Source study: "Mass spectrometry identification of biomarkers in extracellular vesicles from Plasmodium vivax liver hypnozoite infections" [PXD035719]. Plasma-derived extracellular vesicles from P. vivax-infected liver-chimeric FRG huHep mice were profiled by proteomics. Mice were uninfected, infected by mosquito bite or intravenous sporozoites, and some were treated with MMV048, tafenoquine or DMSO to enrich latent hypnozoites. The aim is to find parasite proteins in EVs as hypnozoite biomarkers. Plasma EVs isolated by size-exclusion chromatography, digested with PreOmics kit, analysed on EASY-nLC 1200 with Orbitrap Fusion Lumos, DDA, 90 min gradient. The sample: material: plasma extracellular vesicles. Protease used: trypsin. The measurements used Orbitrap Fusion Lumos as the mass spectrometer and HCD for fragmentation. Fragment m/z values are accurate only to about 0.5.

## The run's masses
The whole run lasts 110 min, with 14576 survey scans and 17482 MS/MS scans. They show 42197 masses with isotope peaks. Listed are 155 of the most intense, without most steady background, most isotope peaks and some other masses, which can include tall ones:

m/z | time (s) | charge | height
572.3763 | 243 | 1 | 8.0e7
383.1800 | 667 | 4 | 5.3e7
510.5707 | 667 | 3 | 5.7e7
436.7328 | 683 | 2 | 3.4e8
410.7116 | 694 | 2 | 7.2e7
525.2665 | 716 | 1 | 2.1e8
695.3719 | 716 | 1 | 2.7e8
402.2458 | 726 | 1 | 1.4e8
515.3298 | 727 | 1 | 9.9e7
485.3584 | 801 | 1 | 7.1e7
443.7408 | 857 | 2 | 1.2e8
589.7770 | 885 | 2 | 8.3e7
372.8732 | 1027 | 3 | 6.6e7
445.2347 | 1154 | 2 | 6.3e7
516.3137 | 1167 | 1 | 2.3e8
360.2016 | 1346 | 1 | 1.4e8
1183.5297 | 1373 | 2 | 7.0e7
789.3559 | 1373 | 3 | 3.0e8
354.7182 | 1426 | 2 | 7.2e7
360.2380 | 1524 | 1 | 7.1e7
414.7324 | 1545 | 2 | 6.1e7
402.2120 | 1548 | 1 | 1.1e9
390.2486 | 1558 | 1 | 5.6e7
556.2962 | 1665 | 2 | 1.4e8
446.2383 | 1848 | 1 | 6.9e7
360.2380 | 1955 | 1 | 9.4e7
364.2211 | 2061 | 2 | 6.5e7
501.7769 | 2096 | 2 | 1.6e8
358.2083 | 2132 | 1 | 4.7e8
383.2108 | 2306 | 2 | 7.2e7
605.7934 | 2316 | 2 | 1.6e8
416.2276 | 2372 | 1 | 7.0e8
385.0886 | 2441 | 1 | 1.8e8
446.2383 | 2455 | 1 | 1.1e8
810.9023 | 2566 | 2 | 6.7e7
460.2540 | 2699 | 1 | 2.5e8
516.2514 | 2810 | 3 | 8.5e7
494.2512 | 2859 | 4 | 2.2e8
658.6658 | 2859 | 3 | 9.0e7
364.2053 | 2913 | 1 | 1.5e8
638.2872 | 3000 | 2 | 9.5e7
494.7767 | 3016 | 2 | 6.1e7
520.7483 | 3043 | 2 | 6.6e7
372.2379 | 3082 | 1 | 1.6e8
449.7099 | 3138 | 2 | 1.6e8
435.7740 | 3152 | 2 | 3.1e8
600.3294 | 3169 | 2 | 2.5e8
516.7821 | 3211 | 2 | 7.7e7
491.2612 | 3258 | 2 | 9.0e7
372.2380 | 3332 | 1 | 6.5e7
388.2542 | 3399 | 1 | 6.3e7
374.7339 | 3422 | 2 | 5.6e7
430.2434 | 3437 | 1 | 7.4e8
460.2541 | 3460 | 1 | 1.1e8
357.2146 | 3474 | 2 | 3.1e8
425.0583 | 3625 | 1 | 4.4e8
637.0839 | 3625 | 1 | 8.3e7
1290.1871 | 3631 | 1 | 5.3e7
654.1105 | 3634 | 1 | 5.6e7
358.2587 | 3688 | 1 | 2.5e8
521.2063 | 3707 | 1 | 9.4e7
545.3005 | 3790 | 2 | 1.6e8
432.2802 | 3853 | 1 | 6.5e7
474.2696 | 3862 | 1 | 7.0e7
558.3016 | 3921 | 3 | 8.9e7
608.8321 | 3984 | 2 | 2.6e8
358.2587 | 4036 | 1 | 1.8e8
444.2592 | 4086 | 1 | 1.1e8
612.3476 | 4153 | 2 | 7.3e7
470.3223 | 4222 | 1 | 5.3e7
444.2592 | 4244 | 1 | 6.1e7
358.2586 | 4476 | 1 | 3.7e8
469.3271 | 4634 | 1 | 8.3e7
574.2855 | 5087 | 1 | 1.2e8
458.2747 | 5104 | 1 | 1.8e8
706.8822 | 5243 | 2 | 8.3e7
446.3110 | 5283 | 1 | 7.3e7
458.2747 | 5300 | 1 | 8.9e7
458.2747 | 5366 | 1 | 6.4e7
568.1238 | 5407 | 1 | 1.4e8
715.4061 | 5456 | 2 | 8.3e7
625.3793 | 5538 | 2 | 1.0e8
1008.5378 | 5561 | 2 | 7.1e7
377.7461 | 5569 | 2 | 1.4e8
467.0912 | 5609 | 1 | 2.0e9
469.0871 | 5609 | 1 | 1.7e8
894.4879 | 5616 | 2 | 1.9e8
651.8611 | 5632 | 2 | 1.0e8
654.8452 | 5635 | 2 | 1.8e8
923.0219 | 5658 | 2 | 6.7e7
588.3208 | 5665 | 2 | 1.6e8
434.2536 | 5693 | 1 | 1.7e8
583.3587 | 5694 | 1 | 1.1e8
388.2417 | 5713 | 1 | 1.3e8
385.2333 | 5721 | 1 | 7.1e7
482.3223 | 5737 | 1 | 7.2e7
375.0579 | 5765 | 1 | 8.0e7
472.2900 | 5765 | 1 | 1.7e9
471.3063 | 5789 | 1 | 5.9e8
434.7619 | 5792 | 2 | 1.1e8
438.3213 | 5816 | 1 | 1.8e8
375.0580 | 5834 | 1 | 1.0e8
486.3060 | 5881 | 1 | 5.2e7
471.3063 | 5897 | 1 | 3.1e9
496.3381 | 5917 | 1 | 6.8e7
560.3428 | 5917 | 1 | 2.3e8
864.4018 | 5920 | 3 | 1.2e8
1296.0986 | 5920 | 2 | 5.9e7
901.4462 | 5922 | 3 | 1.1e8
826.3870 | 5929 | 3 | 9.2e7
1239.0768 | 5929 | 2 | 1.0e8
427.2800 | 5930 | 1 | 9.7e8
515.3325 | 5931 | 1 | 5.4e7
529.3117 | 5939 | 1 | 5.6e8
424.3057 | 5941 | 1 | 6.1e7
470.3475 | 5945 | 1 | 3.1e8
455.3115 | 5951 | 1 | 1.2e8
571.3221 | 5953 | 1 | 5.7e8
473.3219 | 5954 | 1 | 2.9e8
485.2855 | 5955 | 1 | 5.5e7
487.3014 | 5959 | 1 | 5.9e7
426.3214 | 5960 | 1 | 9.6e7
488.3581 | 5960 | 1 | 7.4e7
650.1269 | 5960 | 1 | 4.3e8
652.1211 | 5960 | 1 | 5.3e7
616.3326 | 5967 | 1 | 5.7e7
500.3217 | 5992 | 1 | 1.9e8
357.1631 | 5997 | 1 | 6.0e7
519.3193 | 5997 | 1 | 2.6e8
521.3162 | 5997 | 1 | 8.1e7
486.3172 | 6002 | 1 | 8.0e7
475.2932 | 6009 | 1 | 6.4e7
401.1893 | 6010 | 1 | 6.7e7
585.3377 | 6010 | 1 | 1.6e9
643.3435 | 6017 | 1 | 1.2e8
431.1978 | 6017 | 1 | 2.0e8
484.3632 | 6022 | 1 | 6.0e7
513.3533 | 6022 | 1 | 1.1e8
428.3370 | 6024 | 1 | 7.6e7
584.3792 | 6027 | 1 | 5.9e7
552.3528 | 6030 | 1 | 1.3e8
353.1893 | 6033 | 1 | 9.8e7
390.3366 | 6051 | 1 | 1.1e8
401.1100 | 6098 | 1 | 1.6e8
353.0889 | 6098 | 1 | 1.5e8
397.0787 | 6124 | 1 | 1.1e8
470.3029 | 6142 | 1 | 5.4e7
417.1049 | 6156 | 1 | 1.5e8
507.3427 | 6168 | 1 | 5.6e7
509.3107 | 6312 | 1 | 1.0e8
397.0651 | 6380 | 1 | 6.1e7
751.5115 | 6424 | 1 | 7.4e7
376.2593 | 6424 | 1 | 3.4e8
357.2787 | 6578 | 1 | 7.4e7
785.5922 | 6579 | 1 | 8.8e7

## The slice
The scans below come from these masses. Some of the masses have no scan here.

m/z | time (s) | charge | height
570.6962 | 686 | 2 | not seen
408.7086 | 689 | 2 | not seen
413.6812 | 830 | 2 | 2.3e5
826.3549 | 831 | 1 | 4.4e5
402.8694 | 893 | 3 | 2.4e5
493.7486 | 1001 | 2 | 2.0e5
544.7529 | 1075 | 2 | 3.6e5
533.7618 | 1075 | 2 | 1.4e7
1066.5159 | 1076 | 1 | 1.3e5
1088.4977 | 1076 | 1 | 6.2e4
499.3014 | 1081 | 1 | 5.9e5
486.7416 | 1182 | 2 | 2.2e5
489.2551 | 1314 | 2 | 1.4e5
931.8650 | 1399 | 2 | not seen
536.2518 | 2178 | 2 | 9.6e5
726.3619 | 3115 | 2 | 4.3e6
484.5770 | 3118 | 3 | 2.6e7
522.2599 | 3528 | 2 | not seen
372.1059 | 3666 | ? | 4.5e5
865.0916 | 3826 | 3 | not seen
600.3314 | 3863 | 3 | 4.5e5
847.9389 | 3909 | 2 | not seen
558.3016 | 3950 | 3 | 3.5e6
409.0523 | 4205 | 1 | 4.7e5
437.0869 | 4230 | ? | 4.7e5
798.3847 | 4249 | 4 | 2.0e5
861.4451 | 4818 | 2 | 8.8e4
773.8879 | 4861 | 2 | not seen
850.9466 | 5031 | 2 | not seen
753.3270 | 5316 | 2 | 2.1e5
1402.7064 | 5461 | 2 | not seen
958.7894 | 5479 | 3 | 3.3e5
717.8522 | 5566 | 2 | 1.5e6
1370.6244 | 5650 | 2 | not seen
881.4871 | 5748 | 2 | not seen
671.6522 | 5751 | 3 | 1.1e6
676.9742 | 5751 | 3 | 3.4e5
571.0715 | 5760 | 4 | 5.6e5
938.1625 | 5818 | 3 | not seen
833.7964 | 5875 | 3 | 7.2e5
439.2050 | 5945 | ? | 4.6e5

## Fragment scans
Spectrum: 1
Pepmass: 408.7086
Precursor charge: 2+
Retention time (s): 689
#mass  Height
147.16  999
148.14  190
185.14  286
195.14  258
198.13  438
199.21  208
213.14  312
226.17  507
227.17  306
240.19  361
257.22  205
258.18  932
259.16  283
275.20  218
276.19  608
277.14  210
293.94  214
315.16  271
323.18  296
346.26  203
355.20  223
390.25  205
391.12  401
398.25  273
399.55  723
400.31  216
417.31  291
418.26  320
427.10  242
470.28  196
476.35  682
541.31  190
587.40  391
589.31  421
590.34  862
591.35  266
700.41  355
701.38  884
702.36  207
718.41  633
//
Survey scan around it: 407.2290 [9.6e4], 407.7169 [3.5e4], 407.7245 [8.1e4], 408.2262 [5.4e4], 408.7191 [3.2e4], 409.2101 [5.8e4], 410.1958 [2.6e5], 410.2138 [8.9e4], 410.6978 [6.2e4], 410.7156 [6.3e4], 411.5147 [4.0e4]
Rank 1: ILQADQE (98%)
Peaks accounted for:
- 590.34: y5
- 399.55: precursor-H2O++
- 276.19: y2
- 391.12: y3
- 591.35: y5 M+1
- 355.20: b3
- 541.31: b5

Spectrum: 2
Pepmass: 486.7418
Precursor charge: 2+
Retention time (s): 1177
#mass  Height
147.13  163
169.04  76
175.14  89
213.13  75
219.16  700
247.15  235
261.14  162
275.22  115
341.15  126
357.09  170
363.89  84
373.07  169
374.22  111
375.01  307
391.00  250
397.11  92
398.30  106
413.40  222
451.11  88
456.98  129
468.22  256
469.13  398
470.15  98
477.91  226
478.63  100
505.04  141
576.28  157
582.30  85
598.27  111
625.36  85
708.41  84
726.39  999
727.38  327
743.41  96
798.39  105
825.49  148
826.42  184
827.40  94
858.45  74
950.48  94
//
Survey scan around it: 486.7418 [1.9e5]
Rank 1: FVTQAEGAK + a sodium ion in place of a proton (+21.982 Da) (site open) (90%)
Peaks accounted for:
- 726.39: y7
- 219.16: a2
- 727.38: y7 M+1
- 247.15: b2
- 477.91: precursor-H2O++
- 413.40: y8++
- 826.42: b8
- 147.13: y1
- 825.49: y8
- 275.22: y3
- 798.39: a8
- 827.40: b8 M+1
- 625.36: y6
- 363.89: y7++
- 708.41: y7-H2O
- 213.13: y4++

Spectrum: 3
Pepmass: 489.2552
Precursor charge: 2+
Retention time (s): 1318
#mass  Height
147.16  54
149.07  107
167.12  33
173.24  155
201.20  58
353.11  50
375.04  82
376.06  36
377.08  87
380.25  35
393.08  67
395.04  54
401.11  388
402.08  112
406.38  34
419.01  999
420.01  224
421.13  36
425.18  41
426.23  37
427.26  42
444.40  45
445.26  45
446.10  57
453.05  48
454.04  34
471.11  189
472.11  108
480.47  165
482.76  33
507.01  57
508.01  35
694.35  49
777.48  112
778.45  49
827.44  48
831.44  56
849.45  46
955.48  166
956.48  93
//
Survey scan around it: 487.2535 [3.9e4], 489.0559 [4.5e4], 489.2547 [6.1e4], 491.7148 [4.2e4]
Rank 1: SISAALEHK and a sodium ion in place of a proton (+21.982 Da), position not fixed by the fragments (30%)
Peaks accounted for:
- 480.47: precursor-H2O++
- 173.24: a2
- 777.48: y7
- 201.20: b2
- 831.44: b8
- 147.16: y1
- 778.45: y7 M+1
- 694.35: b7
- 380.25: y7-H2O++

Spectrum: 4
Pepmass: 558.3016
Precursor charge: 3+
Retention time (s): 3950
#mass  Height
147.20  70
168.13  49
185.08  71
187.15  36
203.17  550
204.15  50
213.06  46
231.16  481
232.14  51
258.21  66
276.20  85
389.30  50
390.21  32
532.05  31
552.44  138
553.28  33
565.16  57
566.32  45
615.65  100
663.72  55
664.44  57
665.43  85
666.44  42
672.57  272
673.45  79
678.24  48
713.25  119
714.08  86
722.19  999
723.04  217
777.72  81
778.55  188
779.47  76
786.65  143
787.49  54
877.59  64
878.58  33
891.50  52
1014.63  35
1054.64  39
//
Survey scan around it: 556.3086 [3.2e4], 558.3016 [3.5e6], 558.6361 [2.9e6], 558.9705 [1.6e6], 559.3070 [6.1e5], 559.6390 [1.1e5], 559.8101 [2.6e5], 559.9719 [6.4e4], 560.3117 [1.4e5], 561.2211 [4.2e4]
Rank 1: TEVNTNHVLIYIEK (99%)
Peaks accounted for:
- 722.19: y12++
- 203.17: a2
- 231.16: b2
- 672.57: y11++
- 778.55: y6
- 786.65: y13++
- 615.65: y10++
- 276.20: y2
- 665.43: y5
- 777.72: y13-H2O++
- 779.47: y6 M+1
- 147.20: y1
- 258.21: y2-H2O
- 877.59: y7
- 565.16: y9++
- 389.30: y3
- 213.06: b2-H2O
- 666.44: y5 M+1
- 1014.63: y8
- 878.58: y7 M+1

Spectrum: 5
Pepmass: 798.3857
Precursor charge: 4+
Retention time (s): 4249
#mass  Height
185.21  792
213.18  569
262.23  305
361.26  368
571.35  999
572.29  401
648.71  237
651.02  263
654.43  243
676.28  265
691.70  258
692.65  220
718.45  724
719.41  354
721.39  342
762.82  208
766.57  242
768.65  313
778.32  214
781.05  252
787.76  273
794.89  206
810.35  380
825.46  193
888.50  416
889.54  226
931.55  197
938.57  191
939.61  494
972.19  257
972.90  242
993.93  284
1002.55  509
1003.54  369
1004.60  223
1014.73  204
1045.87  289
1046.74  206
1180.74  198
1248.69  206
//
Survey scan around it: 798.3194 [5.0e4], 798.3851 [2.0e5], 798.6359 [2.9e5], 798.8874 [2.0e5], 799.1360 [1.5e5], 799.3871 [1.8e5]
Rank 1: VLVDHFGYTTDGKHEQDM[+15.9949]VNGIM[+15.9949]PIVDK (90%)
Peaks accounted for:
- 571.35: y5
- 185.21: a2
- 718.45: y6
- 213.18: b2
- 1002.55: y9
- 888.50: y8
- 572.29: y5 M+1
- 1003.54: y9 M+1
- 361.26: y3
- 719.41: y6 M+1
- 768.65: b20+++
- 262.23: y2
- 1045.87: b18++
- 787.76: b21+++
- 972.19: y17++ or b17++
- 648.71: y17+++ or b17+++
- 889.54: y8 M+1
- 1248.69: y11
- 1180.74: b21++
- 931.55: b8
- 825.46: b22+++

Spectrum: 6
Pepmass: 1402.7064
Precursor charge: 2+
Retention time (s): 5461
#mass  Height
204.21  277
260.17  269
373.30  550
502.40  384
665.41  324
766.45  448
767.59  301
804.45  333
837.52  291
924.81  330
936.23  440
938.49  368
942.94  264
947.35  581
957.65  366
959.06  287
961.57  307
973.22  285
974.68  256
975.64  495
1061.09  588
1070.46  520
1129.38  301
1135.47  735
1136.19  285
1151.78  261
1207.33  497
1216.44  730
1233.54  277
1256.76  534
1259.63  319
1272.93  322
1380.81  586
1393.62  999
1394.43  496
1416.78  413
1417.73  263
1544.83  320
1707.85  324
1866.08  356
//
Rank 1: YELELRPTGEVEQYSATATYELLK via the M+1 peak (99%)
Peaks accounted for:
- 1393.62: precursor-H2O++
- 1135.47: y20++
- 373.30: y3
- 766.45: y6
- 1416.78: b12
- 502.40: y4
- 938.49: y8
- 804.45: b6
- 1707.85: b14
- 665.41: y5
- 1272.93: b22++
- 1544.83: b13
- 1259.63: y11
- 837.52: y7
- 260.17: y2
- 942.94: y17-H2O++
- 1417.73: b12 M+1
- 1151.78: b20++
- 974.68: a8

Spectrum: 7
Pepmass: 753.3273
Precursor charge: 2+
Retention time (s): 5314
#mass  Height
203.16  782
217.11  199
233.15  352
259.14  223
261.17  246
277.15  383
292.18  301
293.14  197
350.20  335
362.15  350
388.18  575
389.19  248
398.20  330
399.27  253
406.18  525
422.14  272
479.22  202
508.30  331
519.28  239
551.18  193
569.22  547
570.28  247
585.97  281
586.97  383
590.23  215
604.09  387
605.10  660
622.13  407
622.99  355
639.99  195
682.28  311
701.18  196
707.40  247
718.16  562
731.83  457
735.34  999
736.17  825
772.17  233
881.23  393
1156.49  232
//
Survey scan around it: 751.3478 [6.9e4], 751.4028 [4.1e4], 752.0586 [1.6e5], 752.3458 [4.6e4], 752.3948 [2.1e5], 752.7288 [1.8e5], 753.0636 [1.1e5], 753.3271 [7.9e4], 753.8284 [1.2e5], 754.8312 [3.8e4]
Rank 1: DTYQNLYEEM[+15.9949]LA (99%)
Peaks accounted for:
- 735.34: b6
- 203.16: y2
- 622.13: b5
- 362.15: b3-H2O
- 350.20: y3
- 508.30: b4
- 707.40: a6
- 1156.49: b9
- 590.23: y5-H2O
- 479.22: y4
- 217.11: b2

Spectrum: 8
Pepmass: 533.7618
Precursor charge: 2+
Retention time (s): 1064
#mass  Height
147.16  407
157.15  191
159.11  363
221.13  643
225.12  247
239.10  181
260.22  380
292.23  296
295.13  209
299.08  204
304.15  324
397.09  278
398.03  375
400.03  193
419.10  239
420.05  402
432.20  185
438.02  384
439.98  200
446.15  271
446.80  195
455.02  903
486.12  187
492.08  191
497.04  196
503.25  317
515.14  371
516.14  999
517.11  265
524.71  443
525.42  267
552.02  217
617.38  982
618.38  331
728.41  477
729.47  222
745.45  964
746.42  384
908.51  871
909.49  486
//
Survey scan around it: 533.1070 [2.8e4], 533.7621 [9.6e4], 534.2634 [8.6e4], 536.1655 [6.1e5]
Rank 1: GTYQNNELK (99%)
Peaks accounted for:
- 617.38: y5
- 745.45: y6
- 455.02: y7++
- 908.51: y7
- 909.49: y7 M+1
- 524.71: precursor-H2O++
- 147.16: y1
- 746.42: y6 M+1
- 260.22: y2
- 159.11: b2
- 618.38: y5 M+1
- 304.15: b3-H2O
- 503.25: y4
- 432.20: b4-H2O

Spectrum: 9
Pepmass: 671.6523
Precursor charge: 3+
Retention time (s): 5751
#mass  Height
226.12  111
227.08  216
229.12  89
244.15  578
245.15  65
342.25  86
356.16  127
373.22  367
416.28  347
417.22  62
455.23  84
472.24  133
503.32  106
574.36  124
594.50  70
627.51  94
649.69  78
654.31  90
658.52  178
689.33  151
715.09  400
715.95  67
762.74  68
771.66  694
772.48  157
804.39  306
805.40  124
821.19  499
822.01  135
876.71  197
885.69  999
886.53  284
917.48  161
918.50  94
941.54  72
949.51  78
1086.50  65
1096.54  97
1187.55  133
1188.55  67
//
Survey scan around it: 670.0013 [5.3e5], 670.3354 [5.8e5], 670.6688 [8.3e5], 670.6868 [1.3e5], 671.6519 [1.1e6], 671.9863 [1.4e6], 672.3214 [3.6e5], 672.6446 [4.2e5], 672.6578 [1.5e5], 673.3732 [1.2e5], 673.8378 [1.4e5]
Rank 1: no confident match

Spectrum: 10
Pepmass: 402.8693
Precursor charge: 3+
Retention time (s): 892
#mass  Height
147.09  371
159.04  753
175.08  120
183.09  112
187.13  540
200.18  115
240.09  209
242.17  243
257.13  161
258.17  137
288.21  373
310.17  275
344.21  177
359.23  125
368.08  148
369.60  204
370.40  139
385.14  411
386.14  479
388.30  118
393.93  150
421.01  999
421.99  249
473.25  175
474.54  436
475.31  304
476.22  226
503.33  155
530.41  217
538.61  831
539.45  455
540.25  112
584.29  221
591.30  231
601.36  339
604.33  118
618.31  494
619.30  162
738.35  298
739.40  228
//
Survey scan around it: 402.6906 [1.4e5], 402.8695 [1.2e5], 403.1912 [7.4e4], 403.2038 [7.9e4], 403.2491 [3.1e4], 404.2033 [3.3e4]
Rank 1: LQQVHQYM[+31.9898]K (90%)
Peaks accounted for:
- 147.09: y1
- 601.36: y4
- 738.35: y5
- 310.17: y2
- 242.17: b2
- 584.29: y4-NH3
- 369.60: y5++
- 473.25: y3

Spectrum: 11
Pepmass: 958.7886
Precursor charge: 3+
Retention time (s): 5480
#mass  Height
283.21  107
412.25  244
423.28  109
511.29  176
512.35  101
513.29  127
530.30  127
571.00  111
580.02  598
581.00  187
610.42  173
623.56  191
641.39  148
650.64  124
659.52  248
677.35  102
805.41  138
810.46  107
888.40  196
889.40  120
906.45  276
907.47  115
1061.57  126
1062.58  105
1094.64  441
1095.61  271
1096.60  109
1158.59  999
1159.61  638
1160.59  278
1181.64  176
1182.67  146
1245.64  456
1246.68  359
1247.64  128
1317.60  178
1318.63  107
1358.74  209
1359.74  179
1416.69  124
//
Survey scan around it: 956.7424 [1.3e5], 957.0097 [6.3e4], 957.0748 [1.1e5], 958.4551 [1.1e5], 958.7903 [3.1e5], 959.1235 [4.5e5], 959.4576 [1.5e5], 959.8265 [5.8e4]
Rank 1: ETTDTEQTPGQEVVLSPGTFM[+15.9949]SVTFR via the M+1 peak (65%); else ETTDTEQTPGQEVVLSPGSFM[+15.9949]SITFR via the M+1 peak (15%); else ETTDTEQTPGQEVVLSP[+15.9949]GTFMSVTFR via the M+1 peak (5%)
Peaks accounted for under the best match:
- 1158.59: y10
- 1159.61: y10 M+1
- 580.02: y10++
- 1245.64: y11
- 1246.68: y11 M+1
- 906.45: b8
- 659.52: b12++
- 1358.74: y12
- 888.40: b8-H2O
- 623.56: y11++
- 1359.74: y12 M+1
- 1317.60: b12
- 805.41: b7
- 530.30: b5-H2O
- 1061.57: y9
- 1416.69: b13
- 423.28: y3
- 1318.63: b12 M+1
- 1062.58: y9 M+1
- 677.35: b6

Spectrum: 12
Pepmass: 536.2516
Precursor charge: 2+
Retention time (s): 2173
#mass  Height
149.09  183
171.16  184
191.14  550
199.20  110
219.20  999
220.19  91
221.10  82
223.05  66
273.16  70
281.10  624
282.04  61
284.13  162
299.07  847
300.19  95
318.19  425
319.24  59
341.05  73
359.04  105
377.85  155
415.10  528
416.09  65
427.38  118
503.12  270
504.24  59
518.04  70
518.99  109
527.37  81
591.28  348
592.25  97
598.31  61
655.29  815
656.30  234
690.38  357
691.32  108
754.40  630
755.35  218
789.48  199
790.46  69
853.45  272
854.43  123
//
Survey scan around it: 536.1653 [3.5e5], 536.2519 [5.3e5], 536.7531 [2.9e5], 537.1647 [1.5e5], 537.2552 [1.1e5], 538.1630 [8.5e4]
Rank 1: AFVVGM[+15.9949]M[+15.9949]ER (99%)
Peaks accounted for:
- 219.20: b2
- 655.29: y5
- 754.40: y6
- 191.14: a2
- 318.19: b3
- 853.45: y7
- 656.30: y5 M+1
- 755.35: y6 M+1
- 377.85: y6++
- 854.43: y7 M+1
- 427.38: y7++
- 527.37: precursor-H2O++
- 598.31: y4

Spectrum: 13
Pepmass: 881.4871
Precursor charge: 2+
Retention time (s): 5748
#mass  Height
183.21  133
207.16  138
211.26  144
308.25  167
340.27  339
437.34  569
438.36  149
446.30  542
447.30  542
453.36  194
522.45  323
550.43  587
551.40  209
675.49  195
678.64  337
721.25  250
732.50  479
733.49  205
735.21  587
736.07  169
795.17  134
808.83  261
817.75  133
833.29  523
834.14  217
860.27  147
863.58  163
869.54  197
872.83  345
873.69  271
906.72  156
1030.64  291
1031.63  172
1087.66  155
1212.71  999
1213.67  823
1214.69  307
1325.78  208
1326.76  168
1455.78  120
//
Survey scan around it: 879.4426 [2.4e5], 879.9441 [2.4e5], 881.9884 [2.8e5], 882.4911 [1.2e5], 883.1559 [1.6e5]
Rank 1: PPLELPVFHGPGNLFK (99%)
Peaks accounted for:
- 1212.71: y11
- 1213.67: y11 M+1
- 735.21: b14++
- 550.43: b5
- 437.34: b4
- 833.29: y15++
- 732.50: y7
- 872.83: precursor-H2O++
- 678.64: b13++
- 522.45: a5
- 1030.64: b9
- 551.40: b5 M+1
- 1325.78: y12
- 733.49: y7 M+1
- 869.54: y8
- 675.49: y6
- 1031.63: b9 M+1
- 1326.76: y12 M+1
- 308.25: b3
- 1087.66: b10
- 438.36: b4 M+1

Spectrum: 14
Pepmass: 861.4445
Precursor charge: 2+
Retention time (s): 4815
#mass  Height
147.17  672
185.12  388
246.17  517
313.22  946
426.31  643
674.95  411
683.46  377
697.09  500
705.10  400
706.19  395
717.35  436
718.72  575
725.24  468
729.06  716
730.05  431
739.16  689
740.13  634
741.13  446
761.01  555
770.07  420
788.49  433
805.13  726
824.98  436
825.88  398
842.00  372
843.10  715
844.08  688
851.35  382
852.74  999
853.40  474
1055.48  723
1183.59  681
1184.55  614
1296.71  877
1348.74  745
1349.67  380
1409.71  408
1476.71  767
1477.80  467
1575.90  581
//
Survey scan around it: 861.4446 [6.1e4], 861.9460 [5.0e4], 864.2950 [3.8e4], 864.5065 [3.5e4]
Rank 1: IAQLLQWEQSEQVK and a sodium ion in place of a proton (+21.982 Da), position not fixed by the fragments (90%)
Peaks accounted for:
- 852.74: precursor-H2O++
- 313.22: b3
- 1296.71: y10
- 1476.71: b12
- 1348.74: b11
- 805.13: y13++
- 1055.48: y8
- 1183.59: y9
- 147.17: y1
- 426.31: b4
- 1184.55: y9 M+1
- 1575.90: b13
- 246.17: y2
- 1477.80: b12 M+1
- 1409.71: y11
- 185.12: b2
- 1349.67: b11 M+1

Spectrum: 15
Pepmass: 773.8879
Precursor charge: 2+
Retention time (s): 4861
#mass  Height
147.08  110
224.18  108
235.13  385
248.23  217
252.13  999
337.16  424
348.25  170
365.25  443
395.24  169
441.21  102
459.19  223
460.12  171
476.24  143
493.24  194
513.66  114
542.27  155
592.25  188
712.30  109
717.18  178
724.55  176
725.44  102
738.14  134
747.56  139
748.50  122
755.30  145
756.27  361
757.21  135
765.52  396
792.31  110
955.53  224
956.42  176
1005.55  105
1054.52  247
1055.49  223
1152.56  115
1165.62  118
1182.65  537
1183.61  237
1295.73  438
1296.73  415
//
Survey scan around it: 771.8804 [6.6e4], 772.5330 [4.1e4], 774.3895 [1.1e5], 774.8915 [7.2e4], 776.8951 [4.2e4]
Rank 1: NHLQVYSYFFTK (99%)
Peaks accounted for:
- 252.13: b2
- 1182.65: y9
- 365.25: b3
- 1295.73: y10
- 337.16: a3
- 1296.73: y10 M+1
- 235.13: b2-NH3
- 1054.52: y8
- 1183.61: y9 M+1
- 955.53: y7
- 248.23: y2
- 493.24: b4
- 592.25: b5
- 717.18: y11++
- 348.25: b3-NH3
- 395.24: y3
- 542.27: y4
- 755.30: b6
- 476.24: b4-NH3
- 1165.62: y9-NH3
- 1152.56: b9
- 792.31: y6
- 147.08: y1
- 224.18: a2
- 1005.55: b8

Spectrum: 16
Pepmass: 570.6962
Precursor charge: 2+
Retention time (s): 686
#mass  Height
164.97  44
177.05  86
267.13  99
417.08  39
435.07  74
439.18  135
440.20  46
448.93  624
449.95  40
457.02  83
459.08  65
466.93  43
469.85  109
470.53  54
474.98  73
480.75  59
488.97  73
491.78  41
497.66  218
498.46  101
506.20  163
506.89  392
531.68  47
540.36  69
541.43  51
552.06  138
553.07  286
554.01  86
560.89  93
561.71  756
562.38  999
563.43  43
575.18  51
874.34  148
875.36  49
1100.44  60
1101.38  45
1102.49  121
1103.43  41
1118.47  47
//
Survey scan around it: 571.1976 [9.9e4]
Rank 1: unidentified

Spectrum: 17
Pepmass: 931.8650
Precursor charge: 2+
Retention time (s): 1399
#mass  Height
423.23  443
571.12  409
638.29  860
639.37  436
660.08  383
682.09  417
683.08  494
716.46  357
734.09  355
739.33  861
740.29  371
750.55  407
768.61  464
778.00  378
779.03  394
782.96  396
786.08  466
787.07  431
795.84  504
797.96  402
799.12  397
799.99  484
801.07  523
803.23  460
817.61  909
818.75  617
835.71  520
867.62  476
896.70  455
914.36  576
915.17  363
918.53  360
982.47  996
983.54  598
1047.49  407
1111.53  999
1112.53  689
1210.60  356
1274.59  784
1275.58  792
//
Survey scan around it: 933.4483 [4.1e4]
Rank 1: ASEGDEYEDQTSQM[+15.9949]EK (99%)
Peaks accounted for:
- 1111.53: y9
- 982.47: y8
- 739.33: y6
- 638.29: y5
- 1275.58: y10 M+1
- 1274.59: y10
- 1112.53: y9 M+1
- 983.54: y8 M+1
- 423.23: y3
- 639.37: y5 M+1
- 740.29: y6 M+1

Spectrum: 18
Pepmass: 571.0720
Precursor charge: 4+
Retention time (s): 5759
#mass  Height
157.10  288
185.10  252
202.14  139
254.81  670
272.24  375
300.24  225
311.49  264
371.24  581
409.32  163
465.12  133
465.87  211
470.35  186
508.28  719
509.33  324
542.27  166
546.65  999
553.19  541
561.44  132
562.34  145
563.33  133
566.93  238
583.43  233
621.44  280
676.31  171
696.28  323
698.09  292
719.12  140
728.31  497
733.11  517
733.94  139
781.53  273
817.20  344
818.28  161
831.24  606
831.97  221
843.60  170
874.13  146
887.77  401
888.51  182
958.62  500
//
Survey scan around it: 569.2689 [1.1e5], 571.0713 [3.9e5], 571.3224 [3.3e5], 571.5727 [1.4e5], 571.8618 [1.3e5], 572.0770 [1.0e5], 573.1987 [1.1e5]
Rank 1: VPSYTLILPSLELPVLHVPR with a calcium ion in place of two protons (+37.947 Da) (unlocalised) (40%)
Peaks accounted for:
- 508.28: y4
- 254.81: y4++
- 831.24: b15++
- 371.24: y3
- 733.11: b13++
- 728.31: y19+++
- 887.77: b16++
- 272.24: y2
- 509.33: y4 M+1
- 698.09: y12++
- 157.10: y1-H2O
- 621.44: y5
- 781.53: b14++
- 311.49: y5++
- 566.93: precursor-H2O++++
- 465.87: y8++ or y12+++
- 676.31: b12++
- 409.32: y7++

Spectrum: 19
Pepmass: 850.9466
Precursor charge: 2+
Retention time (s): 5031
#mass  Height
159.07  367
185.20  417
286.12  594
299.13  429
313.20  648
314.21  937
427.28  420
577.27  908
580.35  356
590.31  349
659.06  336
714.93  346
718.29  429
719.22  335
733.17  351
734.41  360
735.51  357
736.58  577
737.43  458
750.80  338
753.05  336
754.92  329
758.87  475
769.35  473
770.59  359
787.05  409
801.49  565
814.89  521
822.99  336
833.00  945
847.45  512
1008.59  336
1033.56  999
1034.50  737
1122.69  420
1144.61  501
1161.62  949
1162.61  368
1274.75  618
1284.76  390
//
Rank 1: IAQ[+0.9840]LLQWEQSEQVK (98%)
Peaks accounted for:
- 1033.56: y8
- 1161.62: y9
- 314.21: b3
- 1034.50: y8 M+1
- 1274.75: y10
- 286.12: a3
- 847.45: y7
- 758.87: y12++
- 718.29: y6
- 427.28: b4
- 185.20: b2
- 1162.61: y9 M+1
- 159.07: imm W
- 590.31: y5

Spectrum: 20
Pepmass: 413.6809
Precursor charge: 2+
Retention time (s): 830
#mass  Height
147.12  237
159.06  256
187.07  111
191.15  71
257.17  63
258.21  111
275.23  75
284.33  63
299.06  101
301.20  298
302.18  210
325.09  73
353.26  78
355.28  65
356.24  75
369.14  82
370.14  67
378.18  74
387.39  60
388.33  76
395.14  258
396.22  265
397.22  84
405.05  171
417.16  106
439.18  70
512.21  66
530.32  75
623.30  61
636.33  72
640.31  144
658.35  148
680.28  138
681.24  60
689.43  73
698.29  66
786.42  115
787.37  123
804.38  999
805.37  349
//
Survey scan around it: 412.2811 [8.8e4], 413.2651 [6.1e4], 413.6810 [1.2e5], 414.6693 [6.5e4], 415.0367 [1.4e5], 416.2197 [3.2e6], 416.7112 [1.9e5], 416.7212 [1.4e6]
Rank 1: DADDLQK with a sodium ion in place of a proton (+21.982 Da) (unlocalised) (90%)
Peaks accounted for:
- 159.06: a2
- 147.12: y1
- 405.05: precursor-H2O++
- 640.31: y5
- 680.28: b6
- 187.07: b2
- 258.21: y2-NH3
- 388.33: y3
- 356.24: y6++
- 275.23: y2
- 439.18: b4
- 257.17: y2-H2O
- 623.30: y5-NH3
- 681.24: b6 M+1

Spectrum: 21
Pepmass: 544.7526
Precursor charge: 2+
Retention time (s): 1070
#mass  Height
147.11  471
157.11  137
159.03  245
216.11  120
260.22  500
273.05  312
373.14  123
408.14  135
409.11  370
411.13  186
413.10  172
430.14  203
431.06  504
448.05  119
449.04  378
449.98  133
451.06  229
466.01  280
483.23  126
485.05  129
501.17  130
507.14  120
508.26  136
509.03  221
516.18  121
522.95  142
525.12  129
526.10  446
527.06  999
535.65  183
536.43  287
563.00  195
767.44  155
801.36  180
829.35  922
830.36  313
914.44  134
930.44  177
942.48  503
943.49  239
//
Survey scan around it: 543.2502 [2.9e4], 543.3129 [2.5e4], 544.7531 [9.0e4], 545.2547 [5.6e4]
Relative to scan 8, this peptide measures about 21.98 Da heavier. Shared peaks include that scan's b2, y1 and y2. Shifted by that mass, divided by the ion's charge: that scan's y6 to 767.44, y7 to 930.44, y7++ to 466.01.
Rank 1: GTYQNNELK with a sodium ion in place of a proton (+21.982 Da) (unlocalised) (90%)
Peaks accounted for:
- 829.35: b7
- 942.48: b8
- 260.22: y2
- 147.11: y1
- 830.36: b7 M+1
- 466.01: y7++
- 159.03: b2
- 943.49: b8 M+1
- 411.13: y3
- 535.65: precursor-H2O++
- 801.36: a7
- 930.44: y7
- 767.44: y6
- 508.26: y4-NH3
- 914.44: a8
- 516.18: y8++

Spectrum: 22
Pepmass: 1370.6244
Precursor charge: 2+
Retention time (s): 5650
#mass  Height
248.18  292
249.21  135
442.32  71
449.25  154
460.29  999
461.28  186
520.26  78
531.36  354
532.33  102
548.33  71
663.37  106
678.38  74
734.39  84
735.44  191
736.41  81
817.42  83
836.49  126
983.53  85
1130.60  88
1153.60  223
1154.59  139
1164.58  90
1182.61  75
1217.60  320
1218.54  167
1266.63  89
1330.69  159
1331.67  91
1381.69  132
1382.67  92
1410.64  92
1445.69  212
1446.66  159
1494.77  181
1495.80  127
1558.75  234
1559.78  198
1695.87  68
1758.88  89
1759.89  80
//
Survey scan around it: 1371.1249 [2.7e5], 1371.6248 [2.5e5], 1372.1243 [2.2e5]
Rank 1: YLGDVDATM[+15.9949]SILDISMM[+31.9898]TGFAPDTK (45%); else YLGDVDATM[+15.9949]SILDISM[+31.9898]MTGFAPDTK (40%)
The site of the modification is ambiguous.
Peaks accounted for under the best match:
- 460.29: y4
- 531.36: y5
- 1217.60: y11
- 248.18: y2
- 1558.75: y14
- 1445.69: y13
- 1559.78: y14 M+1
- 735.44: y7
- 461.28: y4 M+1
- 1218.54: y11 M+1
- 1330.69: y12
- 1446.66: y13 M+1
- 449.25: b4
- 836.49: y8
- 663.37: b6
- 532.33: y5 M+1
- 1410.64: b13
- 1331.67: y12 M+1
- 1164.58: b11-H2O
- 1758.88: y16
- 1130.60: y10
- 734.39: b7
- 817.42: b8-H2O
- 736.41: y7 M+1
- 1759.89: y16 M+1
- 520.26: a5
- 1182.61: b11
- 678.38: y6
- 548.33: b5
- 442.32: y4-H2O

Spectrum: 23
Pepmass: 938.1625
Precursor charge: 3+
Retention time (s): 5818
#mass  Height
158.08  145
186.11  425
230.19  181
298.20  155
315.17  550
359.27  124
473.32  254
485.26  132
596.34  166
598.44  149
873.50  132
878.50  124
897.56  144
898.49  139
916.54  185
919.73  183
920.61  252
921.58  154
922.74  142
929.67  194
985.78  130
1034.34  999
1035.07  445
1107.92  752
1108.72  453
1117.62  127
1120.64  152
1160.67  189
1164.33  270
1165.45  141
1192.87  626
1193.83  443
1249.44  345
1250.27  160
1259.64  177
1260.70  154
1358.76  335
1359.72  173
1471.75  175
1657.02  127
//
Rank 1: NAELGLFPWQALIVVEDTSRVPNDK via the M+1 peak (99%)
Peaks accounted for:
- 1034.34: y18++
- 1107.92: y19++
- 1192.87: y21++
- 315.17: b3
- 186.11: b2
- 1249.44: y22++
- 1358.76: y12
- 1164.33: y20++
- 473.32: y4
- 1160.67: y10
- 916.54: y8
- 1259.64: y11
- 1471.75: y13
- 1359.72: y12 M+1
- 298.20: b3-NH3
- 1260.70: y11 M+1
- 1120.64: b20++
- 598.44: b6
- 158.08: a2
- 485.26: b5
- 985.78: y17++
- 359.27: y3-NH3

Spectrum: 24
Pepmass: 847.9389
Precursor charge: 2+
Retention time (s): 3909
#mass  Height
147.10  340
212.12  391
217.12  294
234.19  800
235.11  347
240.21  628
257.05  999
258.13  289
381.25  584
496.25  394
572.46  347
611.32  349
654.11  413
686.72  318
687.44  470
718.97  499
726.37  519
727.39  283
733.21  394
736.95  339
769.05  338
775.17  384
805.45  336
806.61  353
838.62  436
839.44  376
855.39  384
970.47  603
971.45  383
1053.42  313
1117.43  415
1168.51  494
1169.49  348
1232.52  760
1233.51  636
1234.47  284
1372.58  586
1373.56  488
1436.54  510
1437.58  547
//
Rank 1: none found

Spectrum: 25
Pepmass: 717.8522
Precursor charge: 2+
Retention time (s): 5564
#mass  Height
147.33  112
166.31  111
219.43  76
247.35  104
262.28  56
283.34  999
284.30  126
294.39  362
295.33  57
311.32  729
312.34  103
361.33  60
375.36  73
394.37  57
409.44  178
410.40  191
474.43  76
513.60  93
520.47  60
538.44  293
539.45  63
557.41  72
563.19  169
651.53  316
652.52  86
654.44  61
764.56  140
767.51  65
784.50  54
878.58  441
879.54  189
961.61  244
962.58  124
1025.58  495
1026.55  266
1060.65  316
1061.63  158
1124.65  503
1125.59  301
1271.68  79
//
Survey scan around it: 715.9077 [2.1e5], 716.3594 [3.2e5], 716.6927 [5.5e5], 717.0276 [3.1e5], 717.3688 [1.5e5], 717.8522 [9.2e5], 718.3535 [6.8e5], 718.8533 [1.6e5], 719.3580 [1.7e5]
Rank 1: YFVM[+15.9949]NLIEDFK (99%)
Peaks accounted for:
- 283.34: a2
- 311.32: b2
- 1124.65: y9
- 1025.58: y8
- 878.58: y7
- 294.39: y2
- 651.53: y5
- 1125.59: y9 M+1
- 538.44: y4
- 1026.55: y8 M+1
- 410.40: b3
- 879.54: y7 M+1
- 409.44: y3
- 563.19: y9++
- 764.56: y6
- 147.33: y1
- 513.60: y8++
- 652.52: y5 M+1
- 557.41: b4
- 767.51: b6-NH3
- 654.44: b5-NH3
- 520.47: y4-H2O
- 784.50: b6

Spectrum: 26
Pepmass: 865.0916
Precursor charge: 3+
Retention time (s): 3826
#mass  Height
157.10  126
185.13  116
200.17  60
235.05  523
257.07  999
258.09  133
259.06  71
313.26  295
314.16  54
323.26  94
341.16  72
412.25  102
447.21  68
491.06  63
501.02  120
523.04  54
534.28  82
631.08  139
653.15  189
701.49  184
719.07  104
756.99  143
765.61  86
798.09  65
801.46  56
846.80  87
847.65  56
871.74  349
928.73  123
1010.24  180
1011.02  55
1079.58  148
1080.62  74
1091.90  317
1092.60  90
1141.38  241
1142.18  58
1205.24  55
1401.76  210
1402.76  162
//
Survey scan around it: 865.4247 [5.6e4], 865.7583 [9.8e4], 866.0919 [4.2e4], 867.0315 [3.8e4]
Rank 1: AIQVYYNPDQPPKPGM[+31.9898]IDSATQK (85%)
Peaks accounted for:
- 257.07: y2-H2O
- 871.74: y16++
- 1091.90: y19++
- 313.26: b3
- 1141.38: y20++
- 1401.76: y13
- 653.15: y12++
- 701.49: y13++
- 1010.24: y18++
- 1402.76: y13 M+1
- 1079.58: y10
- 157.10: a2 or b3++
- 928.73: y17++
- 185.13: b2
- 412.25: b4
- 765.61: y14++
- 534.28: y5
- 1080.62: y10 M+1
- 447.21: y4
- 1205.24: y21++

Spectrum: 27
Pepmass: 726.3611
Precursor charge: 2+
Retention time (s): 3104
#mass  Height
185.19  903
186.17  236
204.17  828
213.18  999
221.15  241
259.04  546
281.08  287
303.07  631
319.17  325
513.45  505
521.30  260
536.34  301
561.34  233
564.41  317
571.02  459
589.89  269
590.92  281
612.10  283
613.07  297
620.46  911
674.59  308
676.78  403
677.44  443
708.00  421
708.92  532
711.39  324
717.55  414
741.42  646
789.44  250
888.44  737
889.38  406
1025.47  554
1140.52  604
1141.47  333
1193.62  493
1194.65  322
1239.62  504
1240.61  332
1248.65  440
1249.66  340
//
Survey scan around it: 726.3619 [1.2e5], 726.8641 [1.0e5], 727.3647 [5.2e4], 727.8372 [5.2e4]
Rank 1: VLVDHFGYTTDGK (99%)
Peaks accounted for:
- 213.18: b2
- 620.46: y11++
- 185.19: a2
- 204.17: y2
- 888.44: y8
- 741.42: y7
- 1140.52: y10
- 1025.47: y9
- 513.45: y9++
- 1239.62: y11
- 571.02: y10++
- 1248.65: b11
- 717.55: precursor-H2O++
- 889.38: y8 M+1
- 676.78: y12++
- 1249.66: b11 M+1
- 1141.47: y10 M+1
- 1240.61: y11 M+1
- 319.17: y3
- 711.39: b6
- 564.41: b5
- 536.34: a5
- 521.30: y5

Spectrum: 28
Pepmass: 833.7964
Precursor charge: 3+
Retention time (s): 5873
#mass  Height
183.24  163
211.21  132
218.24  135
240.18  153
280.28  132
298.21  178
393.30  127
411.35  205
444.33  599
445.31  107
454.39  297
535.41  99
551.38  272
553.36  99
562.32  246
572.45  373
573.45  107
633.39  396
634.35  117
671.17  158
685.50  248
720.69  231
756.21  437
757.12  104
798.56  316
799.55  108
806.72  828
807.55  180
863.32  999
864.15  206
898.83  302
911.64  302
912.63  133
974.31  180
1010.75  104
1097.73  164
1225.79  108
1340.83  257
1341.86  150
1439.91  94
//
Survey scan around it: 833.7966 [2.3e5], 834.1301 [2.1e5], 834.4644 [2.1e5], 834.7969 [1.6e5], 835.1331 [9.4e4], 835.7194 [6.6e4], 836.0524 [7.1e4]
Rank 1: AAPLSLC[+47.9847]ALTAVDQSVLLLKPEAK (90%)
Peaks accounted for:
- 863.32: y16++
- 806.72: y15++
- 444.33: y4
- 756.21: y14++
- 572.45: y5
- 798.56: y7
- 911.64: y8
- 898.83: y17++
- 1340.83: y12
- 685.50: y6
- 720.69: y13++
- 974.31: y18++
- 1097.73: y10
- 671.17: y12++
- 240.18: b3
- 1341.86: y12 M+1
- 218.24: y2
- 912.63: y8 M+1
- 799.55: y7 M+1
- 1225.79: y11
- 573.45: y5 M+1
- 445.31: y4 M+1
- 1010.75: y9
- 535.41: b6-H2O
- 553.36: b6
- 1439.91: y13

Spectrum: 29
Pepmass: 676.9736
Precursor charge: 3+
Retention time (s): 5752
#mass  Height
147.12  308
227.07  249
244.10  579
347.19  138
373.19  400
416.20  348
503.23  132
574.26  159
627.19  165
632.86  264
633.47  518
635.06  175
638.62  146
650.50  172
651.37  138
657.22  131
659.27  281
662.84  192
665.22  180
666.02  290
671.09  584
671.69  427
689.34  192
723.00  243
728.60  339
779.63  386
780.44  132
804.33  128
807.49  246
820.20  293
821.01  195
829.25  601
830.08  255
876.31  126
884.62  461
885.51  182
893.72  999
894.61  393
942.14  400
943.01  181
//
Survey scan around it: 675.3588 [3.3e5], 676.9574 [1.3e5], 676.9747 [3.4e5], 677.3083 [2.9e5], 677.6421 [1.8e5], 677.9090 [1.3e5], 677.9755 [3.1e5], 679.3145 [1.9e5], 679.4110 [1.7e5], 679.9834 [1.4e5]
Rank 1: DQEVLLQTFLDDASPGDK and a calcium ion in place of two protons (+37.947 Da), position not fixed by the fragments (90%)
Peaks accounted for:
- 893.72: y16++
- 829.25: y15++
- 244.10: b2
- 884.62: b16++
- 373.19: b3
- 942.14: b17++
- 779.63: y14++
- 416.20: y4
- 728.60: b12++
- 147.12: y1
- 227.07: b2-NH3
- 807.49: b14++
- 723.00: y13++
- 689.34: y7
- 574.26: y6
- 503.23: y5

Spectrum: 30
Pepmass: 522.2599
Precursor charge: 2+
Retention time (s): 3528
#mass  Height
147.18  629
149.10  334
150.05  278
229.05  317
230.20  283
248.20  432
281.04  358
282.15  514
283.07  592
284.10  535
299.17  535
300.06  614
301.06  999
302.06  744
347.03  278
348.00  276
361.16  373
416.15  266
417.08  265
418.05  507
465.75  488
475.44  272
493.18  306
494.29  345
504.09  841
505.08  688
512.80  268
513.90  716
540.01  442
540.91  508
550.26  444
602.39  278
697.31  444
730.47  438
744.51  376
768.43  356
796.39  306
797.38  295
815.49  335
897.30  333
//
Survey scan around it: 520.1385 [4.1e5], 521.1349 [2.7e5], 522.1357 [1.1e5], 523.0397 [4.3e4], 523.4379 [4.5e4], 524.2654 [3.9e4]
Rank 1: NNALDFVTK with a sodium ion in place of a proton (+21.982 Da); the site is not settled (90%)
Peaks accounted for:
- 147.18: y1
- 300.06: b3
- 282.15: b3-H2O
- 697.31: b6
- 550.26: b5
- 248.20: y2
- 744.51: y6
- 494.29: y4
- 815.49: y7
- 229.05: b2
- 796.39: b7

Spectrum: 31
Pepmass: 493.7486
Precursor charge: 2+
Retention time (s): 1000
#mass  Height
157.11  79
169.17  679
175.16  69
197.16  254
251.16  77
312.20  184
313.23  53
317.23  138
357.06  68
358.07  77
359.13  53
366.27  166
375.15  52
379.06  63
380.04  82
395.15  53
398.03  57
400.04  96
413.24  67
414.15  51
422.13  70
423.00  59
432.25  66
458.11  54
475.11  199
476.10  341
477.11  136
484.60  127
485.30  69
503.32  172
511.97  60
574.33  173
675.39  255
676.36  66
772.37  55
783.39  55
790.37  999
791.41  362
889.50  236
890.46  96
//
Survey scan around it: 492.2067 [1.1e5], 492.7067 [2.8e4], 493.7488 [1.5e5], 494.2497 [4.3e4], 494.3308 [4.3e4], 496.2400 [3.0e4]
Rank 1: PVDTAADAAR (99%)
Peaks accounted for:
- 790.37: y8
- 169.17: a2
- 791.41: y8 M+1
- 675.39: y7
- 197.16: b2
- 889.50: y9
- 312.20: b3
- 574.33: y6
- 503.32: y5
- 317.23: y3
- 484.60: precursor-H2O++
- 890.46: y9 M+1
- 157.11: y1-H2O
- 175.16: y1
- 413.24: b4
- 432.25: y4
- 676.36: y7 M+1
- 772.37: y8-H2O
- 395.15: b4-H2O

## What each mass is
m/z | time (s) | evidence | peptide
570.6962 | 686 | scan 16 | not assigned
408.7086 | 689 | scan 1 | ILQADQE
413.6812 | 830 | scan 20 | DADDLQK with a sodium ion in place of a proton (+21.982 Da); the site is not settled
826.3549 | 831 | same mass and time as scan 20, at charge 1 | DADDLQK, carrying a sodium ion in place of a proton (+21.982 Da) at an undetermined site
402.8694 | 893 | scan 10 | LQQVHQYM[+31.9898]K
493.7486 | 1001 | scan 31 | PVDTAADAAR
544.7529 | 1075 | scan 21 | GTYQNNELK and a sodium ion in place of a proton (+21.982 Da), position not fixed by the fragments
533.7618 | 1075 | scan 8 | GTYQNNELK
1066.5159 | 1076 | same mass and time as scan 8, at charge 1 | GTYQNNELK
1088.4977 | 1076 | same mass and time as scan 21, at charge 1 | GTYQNNELK + a sodium ion in place of a proton (+21.982 Da) (site open)
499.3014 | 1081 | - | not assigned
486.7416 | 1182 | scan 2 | FVTQAEGAK with a sodium ion in place of a proton (+21.982 Da) (unlocalised)
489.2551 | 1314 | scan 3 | SISAALEHK + a sodium ion in place of a proton (+21.982 Da) (site open) (only a guess)
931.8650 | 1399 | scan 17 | ASEGDEYEDQTSQM[+15.9949]EK
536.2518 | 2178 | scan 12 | AFVVGM[+15.9949]M[+15.9949]ER
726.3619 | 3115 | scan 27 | VLVDHFGYTTDGK
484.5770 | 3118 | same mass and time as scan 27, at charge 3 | VLVDHFGYTTDGK
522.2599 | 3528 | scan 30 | NNALDFVTK, carrying a sodium ion in place of a proton (+21.982 Da) at an undetermined site
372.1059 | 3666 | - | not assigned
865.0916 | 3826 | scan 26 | AIQVYYNPDQPPKPGM[+31.9898]IDSATQK
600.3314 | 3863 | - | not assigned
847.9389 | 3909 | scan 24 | not assigned
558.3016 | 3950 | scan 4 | TEVNTNHVLIYIEK
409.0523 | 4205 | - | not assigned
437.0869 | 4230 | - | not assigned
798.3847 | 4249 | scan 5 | VLVDHFGYTTDGKHEQDM[+15.9949]VNGIM[+15.9949]PIVDK
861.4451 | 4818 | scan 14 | IAQLLQWEQSEQVK and a sodium ion in place of a proton (+21.982 Da), position not fixed by the fragments
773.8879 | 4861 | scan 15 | NHLQVYSYFFTK
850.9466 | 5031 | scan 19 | IAQ[+0.9840]LLQWEQSEQVK
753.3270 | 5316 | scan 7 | DTYQNLYEEM[+15.9949]LA
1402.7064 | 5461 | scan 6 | YELELRPTGEVEQYSATATYELLK via the M+1 peak
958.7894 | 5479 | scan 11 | ETTDTEQTPGQEVVLSPGTFM[+15.9949]SVTFR via the M+1 peak (uncertain)
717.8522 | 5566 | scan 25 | YFVM[+15.9949]NLIEDFK
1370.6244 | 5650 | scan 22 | YLGDVDATM[+15.9949]SILDISMM[+31.9898]TGFAPDTK (site uncertain)
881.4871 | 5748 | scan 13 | PPLELPVFHGPGNLFK
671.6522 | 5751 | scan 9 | not assigned
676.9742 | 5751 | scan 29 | DQEVLLQTFLDDASPGDK with a calcium ion in place of two protons (+37.947 Da); the site is not settled
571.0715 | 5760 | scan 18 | VPSYTLILPSLELPVLHVPR with a calcium ion in place of two protons (+37.947 Da); the site is not settled (only a guess)
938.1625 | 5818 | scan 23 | NAELGLFPWQALIVVEDTSRVPNDK via the M+1 peak
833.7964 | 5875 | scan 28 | AAPLSLC[+47.9847]ALTAVDQSVLLLKPEAK
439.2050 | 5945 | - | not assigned